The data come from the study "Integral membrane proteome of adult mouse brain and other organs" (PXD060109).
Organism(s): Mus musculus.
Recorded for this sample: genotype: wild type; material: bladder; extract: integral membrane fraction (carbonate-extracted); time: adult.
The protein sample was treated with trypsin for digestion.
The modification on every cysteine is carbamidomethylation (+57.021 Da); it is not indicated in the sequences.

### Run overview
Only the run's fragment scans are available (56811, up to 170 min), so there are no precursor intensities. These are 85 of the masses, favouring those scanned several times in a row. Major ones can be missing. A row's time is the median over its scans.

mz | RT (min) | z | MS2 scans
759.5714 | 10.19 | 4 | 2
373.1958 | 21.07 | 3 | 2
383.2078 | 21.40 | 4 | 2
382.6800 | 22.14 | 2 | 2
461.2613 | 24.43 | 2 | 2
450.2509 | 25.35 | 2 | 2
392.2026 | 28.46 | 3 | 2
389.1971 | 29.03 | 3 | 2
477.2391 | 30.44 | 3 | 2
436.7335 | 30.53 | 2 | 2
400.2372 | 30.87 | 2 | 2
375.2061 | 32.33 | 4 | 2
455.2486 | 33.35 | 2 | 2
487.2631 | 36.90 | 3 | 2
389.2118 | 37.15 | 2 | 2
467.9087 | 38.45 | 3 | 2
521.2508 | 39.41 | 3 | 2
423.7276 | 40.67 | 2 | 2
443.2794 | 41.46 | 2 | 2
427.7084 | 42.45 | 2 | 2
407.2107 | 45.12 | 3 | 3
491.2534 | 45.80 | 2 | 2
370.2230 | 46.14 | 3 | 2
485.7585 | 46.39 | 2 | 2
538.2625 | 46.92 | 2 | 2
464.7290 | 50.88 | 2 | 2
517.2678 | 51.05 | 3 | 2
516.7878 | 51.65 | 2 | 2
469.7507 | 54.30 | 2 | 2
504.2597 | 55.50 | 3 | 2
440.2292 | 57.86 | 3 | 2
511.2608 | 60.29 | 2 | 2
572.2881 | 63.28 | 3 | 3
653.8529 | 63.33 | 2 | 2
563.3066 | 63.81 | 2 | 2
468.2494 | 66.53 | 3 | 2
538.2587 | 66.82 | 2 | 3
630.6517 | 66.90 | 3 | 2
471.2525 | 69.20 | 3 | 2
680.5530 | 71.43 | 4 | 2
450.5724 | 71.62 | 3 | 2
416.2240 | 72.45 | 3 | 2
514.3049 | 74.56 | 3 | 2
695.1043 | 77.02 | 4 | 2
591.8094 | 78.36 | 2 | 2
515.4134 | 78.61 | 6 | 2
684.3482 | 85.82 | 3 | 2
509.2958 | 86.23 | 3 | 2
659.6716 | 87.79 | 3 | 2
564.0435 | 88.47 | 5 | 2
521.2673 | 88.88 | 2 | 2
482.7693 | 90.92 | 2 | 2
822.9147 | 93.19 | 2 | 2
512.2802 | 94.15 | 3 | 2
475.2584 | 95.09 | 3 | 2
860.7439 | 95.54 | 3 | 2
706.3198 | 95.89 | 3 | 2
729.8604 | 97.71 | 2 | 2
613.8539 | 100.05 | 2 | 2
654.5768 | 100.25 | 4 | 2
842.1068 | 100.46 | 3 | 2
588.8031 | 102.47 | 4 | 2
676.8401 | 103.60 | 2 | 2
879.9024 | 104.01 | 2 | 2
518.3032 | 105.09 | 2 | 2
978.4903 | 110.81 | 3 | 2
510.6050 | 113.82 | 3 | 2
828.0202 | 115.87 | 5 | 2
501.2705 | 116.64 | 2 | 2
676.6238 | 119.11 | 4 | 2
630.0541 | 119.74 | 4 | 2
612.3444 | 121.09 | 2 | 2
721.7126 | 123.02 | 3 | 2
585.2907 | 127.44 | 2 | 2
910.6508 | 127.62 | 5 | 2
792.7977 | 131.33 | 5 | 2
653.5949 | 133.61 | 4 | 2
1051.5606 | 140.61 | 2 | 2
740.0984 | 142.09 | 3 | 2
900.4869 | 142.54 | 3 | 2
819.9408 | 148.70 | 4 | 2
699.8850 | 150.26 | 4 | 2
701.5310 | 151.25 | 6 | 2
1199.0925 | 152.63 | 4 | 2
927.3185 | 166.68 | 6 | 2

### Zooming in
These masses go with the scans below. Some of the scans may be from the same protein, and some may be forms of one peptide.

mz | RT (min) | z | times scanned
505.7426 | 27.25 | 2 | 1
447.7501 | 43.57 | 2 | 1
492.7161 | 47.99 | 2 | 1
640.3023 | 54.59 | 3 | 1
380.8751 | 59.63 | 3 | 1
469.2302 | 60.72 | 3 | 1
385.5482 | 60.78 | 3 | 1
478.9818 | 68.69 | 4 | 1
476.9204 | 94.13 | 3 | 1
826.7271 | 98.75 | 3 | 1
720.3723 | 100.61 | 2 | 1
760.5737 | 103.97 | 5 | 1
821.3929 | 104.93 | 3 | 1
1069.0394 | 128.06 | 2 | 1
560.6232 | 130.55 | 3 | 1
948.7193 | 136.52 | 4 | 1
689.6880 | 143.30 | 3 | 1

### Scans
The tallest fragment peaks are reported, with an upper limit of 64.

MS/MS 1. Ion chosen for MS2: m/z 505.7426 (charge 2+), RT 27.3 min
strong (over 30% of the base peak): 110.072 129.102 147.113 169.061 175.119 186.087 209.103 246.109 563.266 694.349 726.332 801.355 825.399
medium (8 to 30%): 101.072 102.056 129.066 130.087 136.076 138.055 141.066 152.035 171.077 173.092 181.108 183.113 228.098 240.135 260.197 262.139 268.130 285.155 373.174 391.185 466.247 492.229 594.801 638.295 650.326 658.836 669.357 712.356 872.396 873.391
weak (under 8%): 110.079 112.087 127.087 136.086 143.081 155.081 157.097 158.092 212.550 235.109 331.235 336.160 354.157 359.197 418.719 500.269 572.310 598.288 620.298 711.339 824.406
Annotation:
m/z 147.113: y(1) +K
m/z 262.139: y(2) +D
m/z 391.185: y(3) +E
m/z 492.229: y(4) +T
m/z 563.266: y(5) +A
m/z 726.332: y(6) +Y
m/z 825.399: y(7) +V
m/z 186.087: b(2) +GQ
m/z 285.155: b(3) +V
m/z 620.298: b(6) +YAT
m/z 129.102: y(1)-H2O
m/z 130.087: y(1)-NH3
m/z 373.174: y(3)-H2O
m/z 169.061: b(2)-NH3
m/z 268.130: b(3)-NH3
m/z 158.092: a(2)
m/z 101.072: imm(Q)
m/z 102.056: imm(E)
m/z 136.076: imm(Y)
Leading candidate: GQVYATEDK (confident)
From: Popeye domain-containing protein 1 (Popdc1, Q9ES83)

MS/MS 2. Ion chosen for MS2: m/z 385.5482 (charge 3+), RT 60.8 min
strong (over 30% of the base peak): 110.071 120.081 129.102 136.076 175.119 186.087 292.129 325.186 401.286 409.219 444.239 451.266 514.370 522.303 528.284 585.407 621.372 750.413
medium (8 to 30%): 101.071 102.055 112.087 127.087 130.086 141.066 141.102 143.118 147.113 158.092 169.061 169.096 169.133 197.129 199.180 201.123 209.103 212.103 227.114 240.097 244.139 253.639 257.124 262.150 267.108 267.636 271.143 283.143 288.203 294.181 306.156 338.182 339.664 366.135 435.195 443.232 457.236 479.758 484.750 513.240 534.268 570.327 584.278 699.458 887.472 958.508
Annotation:
m/z 175.119: y(1) +R
m/z 262.150: y(2) +S
m/z 409.219: y(3) +F
m/z 522.303: y(4) +L
m/z 621.372: y(5) +V
m/z 750.413: y(6) +E
m/z 887.472: y(7) +H
m/z 444.239: y(7)(2+)
m/z 958.508: y(8) +A
m/z 479.758: y(8)(2+)
m/z 528.284: y(9)(2+) +P
m/z 197.129: b(2) +VP
m/z 534.268: b(5) +AHE
m/z 267.636: b(5)(2+)
m/z 158.092: y(1)-NH3
m/z 244.139: y(2)-H2O
m/z 169.133: a(2)
m/z 141.102: PA-CO internal
m/z 169.096: PA internal
m/z 209.103: AH internal
m/z 267.108: HE internal
m/z 306.156: PAH internal
m/z 435.195: PAHE internal
m/z 102.055: imm(E)
m/z 110.071: imm(H)
m/z 112.087: imm(R-NH3)
m/z 120.081: imm(F)
Leading candidate: VPAHEVLFSR (confident)
From: Dysferlin (Dysf, Q9ESD7)

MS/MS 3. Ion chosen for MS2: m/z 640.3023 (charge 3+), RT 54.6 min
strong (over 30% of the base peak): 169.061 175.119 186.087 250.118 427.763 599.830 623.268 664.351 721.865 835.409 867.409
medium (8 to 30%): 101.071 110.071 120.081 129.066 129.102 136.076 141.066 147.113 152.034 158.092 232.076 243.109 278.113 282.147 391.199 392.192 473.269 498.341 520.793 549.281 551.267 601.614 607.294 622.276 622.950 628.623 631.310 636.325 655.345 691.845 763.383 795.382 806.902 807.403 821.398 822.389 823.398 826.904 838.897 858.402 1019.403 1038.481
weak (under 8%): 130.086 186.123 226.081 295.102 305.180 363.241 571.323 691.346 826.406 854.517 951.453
Annotation:
m/z 175.119: y(1) +R
m/z 498.341: y(4) +PLI
m/z 363.241: y(6)(2+) +RA
m/z 854.517: y(7) +E
m/z 427.763: y(7)(2+)
m/z 520.793: y(9)(2+) +AD
m/z 571.323: y(10)(2+) +T
m/z 599.830: y(11)(2+) +G
m/z 664.351: y(12)(2+) +E
m/z 721.865: y(13)(2+) +D
m/z 795.382: y(14)(2+) +M[Oxidation]
m/z 838.897: y(15)(2+) +S
m/z 867.409: y(16)(2+) +G
m/z 186.087: b(2) +GQ
m/z 243.109: b(3) +G
m/z 655.345: y(12)-H2O(2+)
m/z 763.383: y(14)-CH4SO(2+)
m/z 806.902: y(15)-CH4SO(2+)
m/z 835.409: y(16)-CH4SO(2+)
m/z 858.402: y(16)-H2O(2+)
m/z 169.061: b(2)-NH3
m/z 226.081: b(3)-NH3
m/z 158.092: a(2)
m/z 101.071: imm(Q)
m/z 807.403: y(15)-CH4SO(2+)+i
Leading candidate: GQGSM[Oxidation]DEGTADERAPLIR (confident)
From: Lysosome membrane protein 2 (Scarb2, O35114)

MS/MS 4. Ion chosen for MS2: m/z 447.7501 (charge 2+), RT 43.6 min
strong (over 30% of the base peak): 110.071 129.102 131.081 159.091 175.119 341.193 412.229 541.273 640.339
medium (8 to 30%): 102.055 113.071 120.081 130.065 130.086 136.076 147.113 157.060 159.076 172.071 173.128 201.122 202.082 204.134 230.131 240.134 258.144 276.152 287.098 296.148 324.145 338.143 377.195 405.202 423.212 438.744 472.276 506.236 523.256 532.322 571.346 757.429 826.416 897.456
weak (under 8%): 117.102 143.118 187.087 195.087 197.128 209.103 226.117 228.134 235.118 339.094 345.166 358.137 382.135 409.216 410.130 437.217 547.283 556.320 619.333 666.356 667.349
Annotation:
m/z 147.113: y(1) +K
m/z 276.152: y(2) +E
m/z 472.276: y(4) +PV
m/z 571.346: y(5) +V
m/z 757.429: y(6) +W
m/z 324.145: b(2) +HW
m/z 423.212: b(3) +V
m/z 619.333: b(5) +PV
m/z 129.102: y(1)-H2O
m/z 130.086: y(1)-NH3
m/z 258.144: y(2)-H2O
m/z 405.202: b(3)-H2O
m/z 296.148: a(2)
m/z 438.744: prec-H2O(2+)
m/z 102.055: imm(E)
m/z 110.071: imm(H)
m/z 159.091: imm(W)
Leading candidate: HWVPVEK (probable)
From: Dysferlin (Dysf, Q9ESD7)

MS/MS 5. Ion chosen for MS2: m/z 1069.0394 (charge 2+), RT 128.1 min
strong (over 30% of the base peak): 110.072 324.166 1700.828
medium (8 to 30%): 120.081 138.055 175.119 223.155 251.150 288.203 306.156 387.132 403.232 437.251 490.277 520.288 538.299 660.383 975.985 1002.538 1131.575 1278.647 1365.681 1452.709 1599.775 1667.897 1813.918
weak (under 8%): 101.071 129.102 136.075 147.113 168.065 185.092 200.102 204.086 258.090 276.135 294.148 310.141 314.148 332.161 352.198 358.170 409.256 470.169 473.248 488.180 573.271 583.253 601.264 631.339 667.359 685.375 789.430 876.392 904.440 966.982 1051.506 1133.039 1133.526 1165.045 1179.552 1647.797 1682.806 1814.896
Annotation:
m/z 175.119: y(1) +R
m/z 490.277: y(4) +PAF
m/z 660.383: y(6) +GL
m/z 789.430: y(7) +E
m/z 1002.538: y(9) +NV
m/z 1131.575: y(10) +E
m/z 1278.647: y(11) +F
m/z 1365.681: y(12) +S
m/z 1452.709: y(13) +S
m/z 1599.775: y(14) +F
m/z 1700.828: y(15) +T
m/z 1813.918: y(16) +I
m/z 975.985: y(17)(2+) +H
m/z 324.166: b(3) +SVH
m/z 437.251: b(4) +I
m/z 538.299: b(5) +T
m/z 1647.797: b(15)
m/z 473.248: y(4)-NH3
m/z 1682.806: y(15)-H2O
m/z 966.982: y(17)-H2O(2+)
m/z 306.156: b(3)-H2O
m/z 520.288: b(5)-H2O
m/z 667.359: b(6)-H2O
m/z 409.256: a(4)
m/z 223.155: HI-CO internal
m/z 251.150: HI internal
m/z 352.198: HIT internal
m/z 110.072: imm(H)
m/z 120.081: imm(F)
Leading candidate: SVHITFSSFENVEGLPAFR (confident)
From: Lysosome membrane protein 2 (Scarb2, O35114)

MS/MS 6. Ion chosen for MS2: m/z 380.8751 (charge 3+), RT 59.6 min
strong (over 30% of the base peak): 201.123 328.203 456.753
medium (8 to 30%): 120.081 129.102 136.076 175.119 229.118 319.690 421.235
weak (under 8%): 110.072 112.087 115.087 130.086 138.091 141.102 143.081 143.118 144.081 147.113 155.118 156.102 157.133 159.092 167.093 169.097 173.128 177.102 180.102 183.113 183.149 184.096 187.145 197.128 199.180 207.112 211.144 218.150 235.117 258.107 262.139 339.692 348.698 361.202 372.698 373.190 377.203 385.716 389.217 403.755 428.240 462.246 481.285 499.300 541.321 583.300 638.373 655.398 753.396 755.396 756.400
Annotation:
m/z 175.119: y(1) +R
m/z 655.398: y(5)
m/z 328.203: y(5)(2+)
m/z 385.716: y(6)(2+) +D
m/z 421.235: y(7)(2+) +A
m/z 456.753: y(8)(2+) +A
m/z 229.118: b(2) +DL
m/z 428.240: y(3)-NH3
m/z 541.321: y(4)-NH3
m/z 638.373: y(5)-NH3
m/z 319.690: y(5)-NH3(2+)
m/z 753.396: y(6)-NH3
m/z 377.203: y(6)-NH3(2+)
m/z 201.123: a(2)
m/z 115.087: AA-CO internal
m/z 143.081: AA internal
m/z 183.149: PL-CO internal
m/z 211.144: PL internal
m/z 258.107: AAD internal
m/z 481.285: PLNR internal
m/z 112.087: imm(R-NH3)
Leading candidate: DLAADPLNRR (confident)
From: Armadillo repeat-containing protein 1 (Armc1, Q9D7A8)

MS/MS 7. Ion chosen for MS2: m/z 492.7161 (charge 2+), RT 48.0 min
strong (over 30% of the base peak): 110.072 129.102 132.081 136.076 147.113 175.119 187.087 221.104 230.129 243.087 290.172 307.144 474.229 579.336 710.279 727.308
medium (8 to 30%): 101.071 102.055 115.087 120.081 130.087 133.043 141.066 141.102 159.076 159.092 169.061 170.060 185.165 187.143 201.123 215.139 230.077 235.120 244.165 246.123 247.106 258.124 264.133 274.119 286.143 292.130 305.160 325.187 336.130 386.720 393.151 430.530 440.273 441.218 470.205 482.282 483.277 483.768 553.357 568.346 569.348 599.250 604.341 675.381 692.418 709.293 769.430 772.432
Annotation:
m/z 147.113: y(1) +K
m/z 307.144: y(2) +C
m/z 470.205: y(3) +Y
m/z 599.250: y(4) +E
m/z 727.308: y(5) +Q
m/z 258.124: b(2) +AW
m/z 129.102: y(1)-H2O
m/z 130.087: y(1)-NH3
m/z 709.293: y(5)-H2O
m/z 710.279: y(5)-NH3
m/z 230.129: a(2)
m/z 101.071: imm(Q)
m/z 102.055: imm(E)
m/z 133.043: imm(C(cam))
m/z 136.076: imm(Y)
m/z 159.092: imm(W)
Leading candidate: AWQEYCK (confident)
From: Delta(14)-sterol reductase TM7SF2 (Tm7sf2, Q71KT5)

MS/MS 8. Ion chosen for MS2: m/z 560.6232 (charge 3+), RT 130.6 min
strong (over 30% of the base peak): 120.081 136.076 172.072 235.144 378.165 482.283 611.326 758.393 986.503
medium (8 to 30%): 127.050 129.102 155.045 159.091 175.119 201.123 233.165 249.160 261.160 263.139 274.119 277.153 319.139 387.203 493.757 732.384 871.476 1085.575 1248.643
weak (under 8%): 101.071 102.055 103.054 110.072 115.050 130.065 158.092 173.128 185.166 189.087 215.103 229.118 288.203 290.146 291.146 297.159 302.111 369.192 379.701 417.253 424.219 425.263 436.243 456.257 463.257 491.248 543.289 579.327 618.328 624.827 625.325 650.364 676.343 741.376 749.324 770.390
Annotation:
m/z 175.119: y(1) +R
m/z 288.203: y(2) +L
m/z 425.263: y(3) +H
m/z 482.283: y(4) +G
m/z 611.326: y(5) +E
m/z 758.393: y(6) +F
m/z 379.701: y(6)(2+)
m/z 871.476: y(7) +I
m/z 436.243: y(7)(2+)
m/z 986.503: y(8) +D
m/z 493.757: y(8)(2+)
m/z 1085.575: y(9) +V
m/z 543.289: y(9)(2+)
m/z 1248.643: y(10) +Y
m/z 624.827: y(10)(2+)
m/z 172.072: b(2) +GN
m/z 319.139: b(3) +F
m/z 158.092: y(1)-NH3
m/z 297.159: y(5)-H2O(2+)
m/z 741.376: y(6)-NH3
m/z 155.045: b(2)-NH3
m/z 302.111: b(3)-NH3
m/z 676.343: b(6)-H2O
m/z 291.146: a(3)
m/z 201.123: DI-CO internal
m/z 215.103: VD internal
m/z 229.118: DI internal
m/z 233.165: FI-CO internal
m/z 235.144: YV-CO internal
m/z 249.160: IY-CO internal
m/z 261.160: FI internal
m/z 263.139: YV internal
m/z 277.153: IY internal
m/z 378.165: YVD internal
m/z 491.248: IYVD internal
m/z 102.055: imm(E)
m/z 110.072: imm(H)
m/z 120.081: imm(F)
m/z 136.076: imm(Y)
m/z 625.325: y(10)(2+)+i
Leading candidate: GNFIYVDIFEGHLR (confident)
From: Chondroitin sulfate proteoglycan 4 (Cspg4, Q8VHY0)

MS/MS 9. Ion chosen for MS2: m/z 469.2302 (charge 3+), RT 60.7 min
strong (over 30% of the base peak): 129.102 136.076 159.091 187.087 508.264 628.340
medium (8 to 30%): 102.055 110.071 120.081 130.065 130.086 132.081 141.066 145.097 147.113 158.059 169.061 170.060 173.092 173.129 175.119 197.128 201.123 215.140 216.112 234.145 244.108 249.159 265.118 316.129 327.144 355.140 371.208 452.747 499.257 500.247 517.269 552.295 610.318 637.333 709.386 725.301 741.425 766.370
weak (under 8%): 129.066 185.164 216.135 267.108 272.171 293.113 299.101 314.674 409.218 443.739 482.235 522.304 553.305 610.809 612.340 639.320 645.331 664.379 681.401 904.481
Annotation:
m/z 147.113: y(1) +K
m/z 234.145: y(2) +S
m/z 500.247: y(4) +EH
m/z 628.340: y(5) +K
m/z 314.674: y(5)(2+)
m/z 741.425: y(6) +L
m/z 904.481: y(7) +Y
m/z 452.747: y(7)(2+)
m/z 517.269: y(8)(2+) +E
m/z 129.102: y(1)-H2O
m/z 130.086: y(1)-NH3
m/z 216.135: y(2)-H2O
m/z 482.235: y(4)-H2O
m/z 443.739: y(7)-H2O(2+)
m/z 508.264: y(8)-H2O(2+)
m/z 169.061: b(2)-H2O
m/z 355.140: b(3)-H2O
m/z 102.055: a(1)
m/z 216.112: GW-CO internal
m/z 244.108: GW internal
m/z 265.118: EY-CO internal
m/z 267.108: EH internal
m/z 293.113: EY internal
m/z 316.129: WE internal
m/z 110.071: imm(H)
m/z 136.076: imm(Y)
m/z 159.091: imm(W)
Leading candidate: EGWEYLKEHSK (confident)
From: MICOS complex subunit MIC13 (Micos13, Q8R404)

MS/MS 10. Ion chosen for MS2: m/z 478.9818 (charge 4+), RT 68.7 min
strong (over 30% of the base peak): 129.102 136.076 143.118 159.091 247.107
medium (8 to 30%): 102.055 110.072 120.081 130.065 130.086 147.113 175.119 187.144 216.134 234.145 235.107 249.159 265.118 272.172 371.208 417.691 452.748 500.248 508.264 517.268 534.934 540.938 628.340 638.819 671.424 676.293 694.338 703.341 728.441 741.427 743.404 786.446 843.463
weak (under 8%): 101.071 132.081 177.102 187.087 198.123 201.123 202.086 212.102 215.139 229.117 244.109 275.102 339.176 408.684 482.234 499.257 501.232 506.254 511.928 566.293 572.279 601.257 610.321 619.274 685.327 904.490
Against scan 9, this peptide measures about 507.23 Da heavier. The peaks in common include scan 9's y(1), y(2), y(4), y(5), y(6), y(7), y(7)(2+) and y(8)(2+).
Annotation:
m/z 147.113: y(1) +K
m/z 234.145: y(2) +S
m/z 500.248: y(4) +EH
m/z 628.340: y(5) +K
m/z 741.427: y(6) +L
m/z 904.490: y(7) +Y
m/z 452.748: y(7)(2+)
m/z 517.268: y(8)(2+) +E
m/z 638.819: y(10)(2+) +GW
m/z 703.341: y(11)(2+) +E
m/z 511.928: y(12)(3+) +K
m/z 540.938: y(13)(3+) +S
m/z 129.102: y(1)-H2O
m/z 130.086: y(1)-NH3
m/z 216.134: y(2)-H2O
m/z 177.102: y(3)-H2O(2+)
m/z 482.234: y(4)-H2O
m/z 508.264: y(8)-H2O(2+)
m/z 694.338: y(11)-H2O(2+)
m/z 275.102: b(2)-H2O
m/z 619.274: b(5)-H2O
m/z 676.293: b(6)-H2O
m/z 102.055: a(1)
m/z 265.118: a(2)
m/z 244.109: GW internal
m/z 110.072: imm(H)
m/z 136.076: imm(Y)
m/z 159.091: imm(W)
Leading candidate: EYSKEGWEYLKEHSK (confident)
From: MICOS complex subunit MIC13 (Micos13, Q8R404)

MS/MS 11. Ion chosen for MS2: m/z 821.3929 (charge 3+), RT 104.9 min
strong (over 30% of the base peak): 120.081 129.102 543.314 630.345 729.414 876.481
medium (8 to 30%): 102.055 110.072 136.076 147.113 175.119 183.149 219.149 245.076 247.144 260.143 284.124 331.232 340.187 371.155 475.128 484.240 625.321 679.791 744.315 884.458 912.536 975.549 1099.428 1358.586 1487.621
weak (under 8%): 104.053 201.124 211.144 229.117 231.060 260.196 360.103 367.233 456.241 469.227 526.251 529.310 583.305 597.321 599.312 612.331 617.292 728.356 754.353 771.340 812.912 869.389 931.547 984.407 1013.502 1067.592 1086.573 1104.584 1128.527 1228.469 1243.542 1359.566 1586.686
Annotation:
m/z 147.113: y(1) +K
m/z 260.196: y(2) +L
m/z 331.232: y(3) +A
m/z 543.314: y(5) +PD
m/z 630.345: y(6) +S
m/z 729.414: y(7) +V
m/z 876.481: y(8) +F
m/z 975.549: y(9) +V
m/z 1104.584: y(10) +E
m/z 260.143: b(2) +MK
m/z 599.312: b(5) +PIE
m/z 728.356: b(6) +E
m/z 884.458: b(8) +GV
m/z 1013.502: b(9) +E
m/z 1128.527: b(10) +D
m/z 1243.542: b(11) +D
m/z 1358.586: b(12) +D
m/z 679.791: b(12)(2+)
m/z 1487.621: b(13) +E
m/z 744.315: b(13)(2+)
m/z 1586.686: b(14) +V
m/z 129.102: y(1)-H2O
m/z 612.331: y(6)-H2O
m/z 1086.573: y(10)-H2O
m/z 183.149: PI-CO internal
m/z 201.124: VE-CO internal
m/z 211.144: PI internal
m/z 219.149: VF-CO internal
m/z 229.117: VE internal
m/z 231.060: DD internal
m/z 245.076: ED internal
m/z 247.144: VF internal
m/z 284.124: PDA internal
m/z 340.187: PIE internal
m/z 360.103: EDD internal
m/z 371.155: SPDA internal
m/z 469.227: PIEE internal
m/z 475.128: EDDD internal
m/z 526.251: PIEEG internal
m/z 625.321: PIEEGV internal
m/z 102.055: imm(E)
m/z 104.053: imm(M)
m/z 120.081: imm(F)
Leading candidate: MKPIEEGVEDDDEVFVSPDALK (confident)
From: Popeye domain-containing protein 1 (Popdc1, Q9ES83)

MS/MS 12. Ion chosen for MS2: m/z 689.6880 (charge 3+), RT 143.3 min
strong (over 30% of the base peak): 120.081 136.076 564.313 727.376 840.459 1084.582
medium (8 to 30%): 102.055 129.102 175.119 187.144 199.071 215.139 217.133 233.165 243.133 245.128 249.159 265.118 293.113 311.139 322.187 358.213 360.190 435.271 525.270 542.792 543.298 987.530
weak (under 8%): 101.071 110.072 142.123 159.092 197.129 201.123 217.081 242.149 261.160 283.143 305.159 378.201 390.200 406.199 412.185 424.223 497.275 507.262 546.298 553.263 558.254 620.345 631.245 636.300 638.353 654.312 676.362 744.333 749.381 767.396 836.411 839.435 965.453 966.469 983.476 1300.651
Annotation:
m/z 175.119: y(1) +R
m/z 322.187: y(2) +F
m/z 435.271: y(3) +I
m/z 564.313: y(4) +E
m/z 727.376: y(5) +Y
m/z 840.459: y(6) +L
m/z 987.530: y(7) +F
m/z 1084.582: y(8) +P
m/z 542.792: y(8)(2+)
m/z 1300.651: y(10) +SE
m/z 215.139: b(2) +LT
m/z 378.201: b(3) +Y
m/z 525.270: b(4) +F
m/z 638.353: b(5) +L
m/z 767.396: b(6) +E
m/z 983.476: b(8) +SE
m/z 305.159: y(2)-NH3
m/z 546.298: y(4)-H2O
m/z 197.129: b(2)-H2O
m/z 360.190: b(3)-H2O
m/z 507.262: b(4)-H2O
m/z 620.345: b(5)-H2O
m/z 749.381: b(6)-H2O
m/z 836.411: b(7)-H2O
m/z 965.453: b(8)-H2O
m/z 187.144: a(2)
m/z 497.275: a(4)
m/z 199.071: ES-H2O internal
m/z 217.081: ES internal
m/z 217.133: PF-CO internal
m/z 233.165: FL-CO internal
m/z 243.133: LE internal
m/z 245.128: PF internal
m/z 261.160: FL internal
m/z 265.118: TY internal
m/z 283.143: YF-CO internal
m/z 293.113: YE internal
m/z 311.139: YF internal
m/z 358.213: PFL internal
m/z 390.200: FLE internal
m/z 406.199: LYE internal
m/z 412.185: TYF internal
m/z 424.223: YFL internal
m/z 553.263: YFLE internal
m/z 102.055: imm(E)
m/z 120.081: imm(F)
m/z 136.076: imm(Y)
m/z 543.298: y(8)(2+)+i
Leading candidate: LTYFLESEPFLYEIFR (confident)
From: Popeye domain-containing protein 1 (Popdc1, Q9ES83)

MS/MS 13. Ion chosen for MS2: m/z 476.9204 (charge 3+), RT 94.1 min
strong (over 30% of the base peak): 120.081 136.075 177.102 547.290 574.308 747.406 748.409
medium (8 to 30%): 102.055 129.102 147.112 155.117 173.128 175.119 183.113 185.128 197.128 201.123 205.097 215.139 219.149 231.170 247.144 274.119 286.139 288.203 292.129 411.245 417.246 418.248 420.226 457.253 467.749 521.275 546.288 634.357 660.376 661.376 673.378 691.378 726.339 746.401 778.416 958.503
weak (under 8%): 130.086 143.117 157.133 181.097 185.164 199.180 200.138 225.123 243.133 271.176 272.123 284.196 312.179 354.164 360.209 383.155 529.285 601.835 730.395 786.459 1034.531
Annotation:
m/z 175.119: y(1) +R
m/z 312.179: y(2) +H
m/z 411.245: y(3) +V
m/z 574.308: y(4) +Y
m/z 673.378: y(5) +V
m/z 786.459: y(6) +I
m/z 958.503: y(8) +GD
m/z 529.285: y(9)(2+) +V
m/z 243.133: b(2) +EL
m/z 225.123: b(2)-H2O
m/z 354.164: b(3)-H2O
m/z 102.055: a(1)
m/z 215.139: a(2)
m/z 136.075: imm(Y)
Leading candidate: ELEVGDIVYVHR (confident)
From: Chondroitin sulfate proteoglycan 4 (Cspg4, Q8VHY0)
Another precursor seems to contribute: IAVIGAGASGLTCIK, 3+, precursor 477.61. Ions: y(1) 147.112, b(2) 185.128, b(3) 284.196, y(3) 420.226, y(4) 521.275, y(5) 634.357, y(6) 691.378, y(7) 778.416, y(11) 1034.531

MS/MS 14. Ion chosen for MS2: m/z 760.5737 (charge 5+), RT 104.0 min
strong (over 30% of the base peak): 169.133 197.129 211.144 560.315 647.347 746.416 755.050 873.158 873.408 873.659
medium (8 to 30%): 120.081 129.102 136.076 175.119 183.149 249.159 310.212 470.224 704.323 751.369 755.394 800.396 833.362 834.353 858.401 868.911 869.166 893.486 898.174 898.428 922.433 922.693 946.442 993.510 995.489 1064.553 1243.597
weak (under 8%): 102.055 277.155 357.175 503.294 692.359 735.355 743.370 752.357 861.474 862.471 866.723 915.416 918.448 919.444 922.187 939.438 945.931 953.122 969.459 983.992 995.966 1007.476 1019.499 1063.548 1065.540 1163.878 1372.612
Annotation: no assignments
Leading candidate: not identified

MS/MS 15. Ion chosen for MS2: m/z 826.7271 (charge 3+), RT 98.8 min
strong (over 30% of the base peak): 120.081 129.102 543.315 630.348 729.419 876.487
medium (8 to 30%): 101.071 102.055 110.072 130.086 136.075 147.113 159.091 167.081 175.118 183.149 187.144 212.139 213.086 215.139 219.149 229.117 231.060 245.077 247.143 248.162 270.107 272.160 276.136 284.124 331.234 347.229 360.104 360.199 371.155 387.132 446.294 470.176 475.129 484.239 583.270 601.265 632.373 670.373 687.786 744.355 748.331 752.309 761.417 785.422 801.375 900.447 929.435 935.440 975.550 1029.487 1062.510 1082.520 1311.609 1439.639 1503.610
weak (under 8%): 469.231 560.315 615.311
Relative to scan 11, the neutral mass is about 16.00 Da heavier. Shared peaks include that scan's y(1), y(3), y(5), y(6), y(7), y(8) and y(9). Shifted by that mass, divided by the ion's charge: that scan's b(5) to 615.311, b(6) to 744.355, b(8) to 900.447, b(9) to 1029.487, b(12)(2+) to 687.786.
Annotation:
m/z 147.113: y(1) +K
m/z 331.234: y(3) +AL
m/z 543.315: y(5) +PD
m/z 272.160: y(5)(2+)
m/z 630.348: y(6) +S
m/z 729.419: y(7) +V
m/z 876.487: y(8) +F
m/z 975.550: y(9) +V
m/z 276.136: b(2) +M[Oxidation]K
m/z 615.311: b(5) +PIE
m/z 744.355: b(6) +E
m/z 801.375: b(7) +G
m/z 900.447: b(8) +V
m/z 1029.487: b(9) +E
m/z 687.786: b(12)(2+) +DDD
m/z 1503.610: b(13) +E
m/z 752.309: b(13)(2+)
m/z 129.102: y(1)-H2O
m/z 130.086: y(1)-NH3
m/z 212.139: b(2)-CH4SO
m/z 213.086: PD internal
m/z 219.149: VF-CO internal
m/z 229.117: VE internal
m/z 231.060: DD internal
m/z 245.077: ED internal
m/z 247.143: VF internal
m/z 284.124: PDA internal
m/z 360.104: EDD internal
m/z 371.155: SPDA internal
m/z 469.231: PIEE internal
m/z 475.129: EDDD internal
m/z 102.055: imm(E)
m/z 120.081: imm(F)
Leading candidate: M[Oxidation]KPIEEGVEDDDEVFVSPDALK (confident)
From: Popeye domain-containing protein 1 (Popdc1, Q9ES83)

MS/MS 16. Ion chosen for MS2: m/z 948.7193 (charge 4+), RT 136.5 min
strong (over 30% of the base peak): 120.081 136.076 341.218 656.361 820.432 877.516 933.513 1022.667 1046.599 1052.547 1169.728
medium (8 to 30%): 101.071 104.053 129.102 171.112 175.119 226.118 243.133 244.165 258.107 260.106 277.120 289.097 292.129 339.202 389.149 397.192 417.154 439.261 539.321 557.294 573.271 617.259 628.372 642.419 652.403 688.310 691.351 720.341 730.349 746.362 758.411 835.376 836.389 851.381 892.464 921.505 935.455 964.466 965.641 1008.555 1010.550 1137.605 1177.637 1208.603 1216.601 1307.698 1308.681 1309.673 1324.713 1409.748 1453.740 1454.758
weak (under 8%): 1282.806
Annotation:
m/z 244.165: y(2) +PK
m/z 341.218: y(3) +P
m/z 171.112: y(3)(2+)
m/z 539.321: y(5) +PT
m/z 652.403: y(6) +L
m/z 877.516: y(8) +PQ
m/z 439.261: y(8)(2+)
m/z 1008.555: y(9) +M
m/z 1137.605: y(10) +E
m/z 1307.698: y(12) +GL
m/z 557.294: b(5)
m/z 656.361: b(6) +V
m/z 921.505: b(9) +PPA
m/z 1052.547: b(10) +M
m/z 129.102: y(1)-H2O
m/z 226.118: PQ internal
m/z 243.133: LE internal
m/z 260.106: VC internal
m/z 289.097: CQ internal
m/z 292.129: YQ internal
m/z 339.202: PQL internal
m/z 397.192: PPAM internal
m/z 417.154: CQQ internal
m/z 688.310: PPAMYQ internal
m/z 101.071: imm(Q)
m/z 104.053: imm(M)
m/z 120.081: imm(F)
m/z 136.076: imm(Y)
Leading candidate: KAEEVVPPAMYQFSQYVCQQTGLEMPQLPTPPK (probable)
From: MICOS complex subunit MIC13 (Micos13, Q8R404)

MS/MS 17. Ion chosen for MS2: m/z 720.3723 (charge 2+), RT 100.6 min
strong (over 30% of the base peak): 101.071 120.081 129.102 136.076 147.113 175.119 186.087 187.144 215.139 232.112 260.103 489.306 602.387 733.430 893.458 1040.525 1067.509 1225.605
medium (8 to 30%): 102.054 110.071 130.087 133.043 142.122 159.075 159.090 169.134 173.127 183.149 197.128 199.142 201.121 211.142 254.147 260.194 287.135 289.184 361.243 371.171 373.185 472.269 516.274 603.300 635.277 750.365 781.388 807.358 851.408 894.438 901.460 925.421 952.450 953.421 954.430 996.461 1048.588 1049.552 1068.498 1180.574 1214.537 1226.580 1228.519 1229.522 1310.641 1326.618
Annotation:
m/z 147.113: y(1) +K
m/z 260.194: y(2) +L
m/z 361.243: y(3) +T
m/z 489.306: y(4) +Q
m/z 602.387: y(5) +I
m/z 733.430: y(6) +M
m/z 893.458: y(7) +C
m/z 1040.525: y(8) +F
m/z 1225.605: y(10) +GQ
m/z 215.139: b(2) +LT
m/z 129.102: y(1)-H2O
m/z 130.087: y(1)-NH3
m/z 197.128: b(2)-H2O
m/z 254.147: b(3)-H2O
m/z 187.144: a(2)
m/z 287.135: TGQ internal
m/z 101.071: imm(Q)
m/z 120.081: imm(F)
m/z 133.043: imm(C(cam))
Leading candidate: LTGQFCMIQTLK (confident)
From: Popeye domain-containing protein 1 (Popdc1, Q9ES83)

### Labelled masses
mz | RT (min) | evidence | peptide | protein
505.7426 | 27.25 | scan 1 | GQVYATEDK | Popdc1
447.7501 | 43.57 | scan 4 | HWVPVEK | Dysf
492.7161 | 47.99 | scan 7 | AWQEYCK | Tm7sf2
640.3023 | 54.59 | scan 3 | GQGSM[Oxidation]DEGTADERAPLIR | Scarb2
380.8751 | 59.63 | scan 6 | DLAADPLNRR | Armc1
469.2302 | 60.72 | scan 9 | EGWEYLKEHSK | Micos13
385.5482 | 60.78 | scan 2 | VPAHEVLFSR | Dysf
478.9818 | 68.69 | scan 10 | EYSKEGWEYLKEHSK | Micos13
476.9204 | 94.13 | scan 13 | ELEVGDIVYVHR | Cspg4
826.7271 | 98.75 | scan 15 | M[Oxidation]KPIEEGVEDDDEVFVSPDALK | Popdc1
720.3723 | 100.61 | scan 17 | LTGQFCMIQTLK | Popdc1
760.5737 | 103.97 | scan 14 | unlabelled | -
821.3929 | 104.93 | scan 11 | MKPIEEGVEDDDEVFVSPDALK | Popdc1
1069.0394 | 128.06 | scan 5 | SVHITFSSFENVEGLPAFR | Scarb2
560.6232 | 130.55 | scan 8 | GNFIYVDIFEGHLR | Cspg4
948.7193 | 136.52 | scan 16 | KAEEVVPPAMYQFSQYVCQQTGLEMPQLPTPPK | Micos13
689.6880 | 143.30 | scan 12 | LTYFLESEPFLYEIFR | Popdc1

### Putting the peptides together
- Scans 1, 11, 12, 15 and 17: 4 peptides of Popeye domain-containing protein 1 (Popdc1, Q9ES83). These scans cover residues 145-156, 158-166, 235-250 and 332-353 of its 358 residues.
- Scans 2 and 4: 2 peptides of Dysferlin (Dysf, Q9ESD7). These scans cover residues 819-828 and 1036-1042 of its 2090 residues.
- Scans 3 and 5: 2 peptides of Lysosome membrane protein 2 (Scarb2, O35114). These scans cover residues 276-294 and 460-477 of its 478 residues.
- Scans 8 and 13: 2 peptides of Chondroitin sulfate proteoglycan 4 (Cspg4, Q8VHY0). These scans cover residues 249-262 and 621-632 of its 2327 residues.
- Scans 9, 10 and 16: 3 peptides of MICOS complex subunit MIC13 (Micos13, Q8R404). These scans cover residues 43-75 and 105-119 of its 119 residues.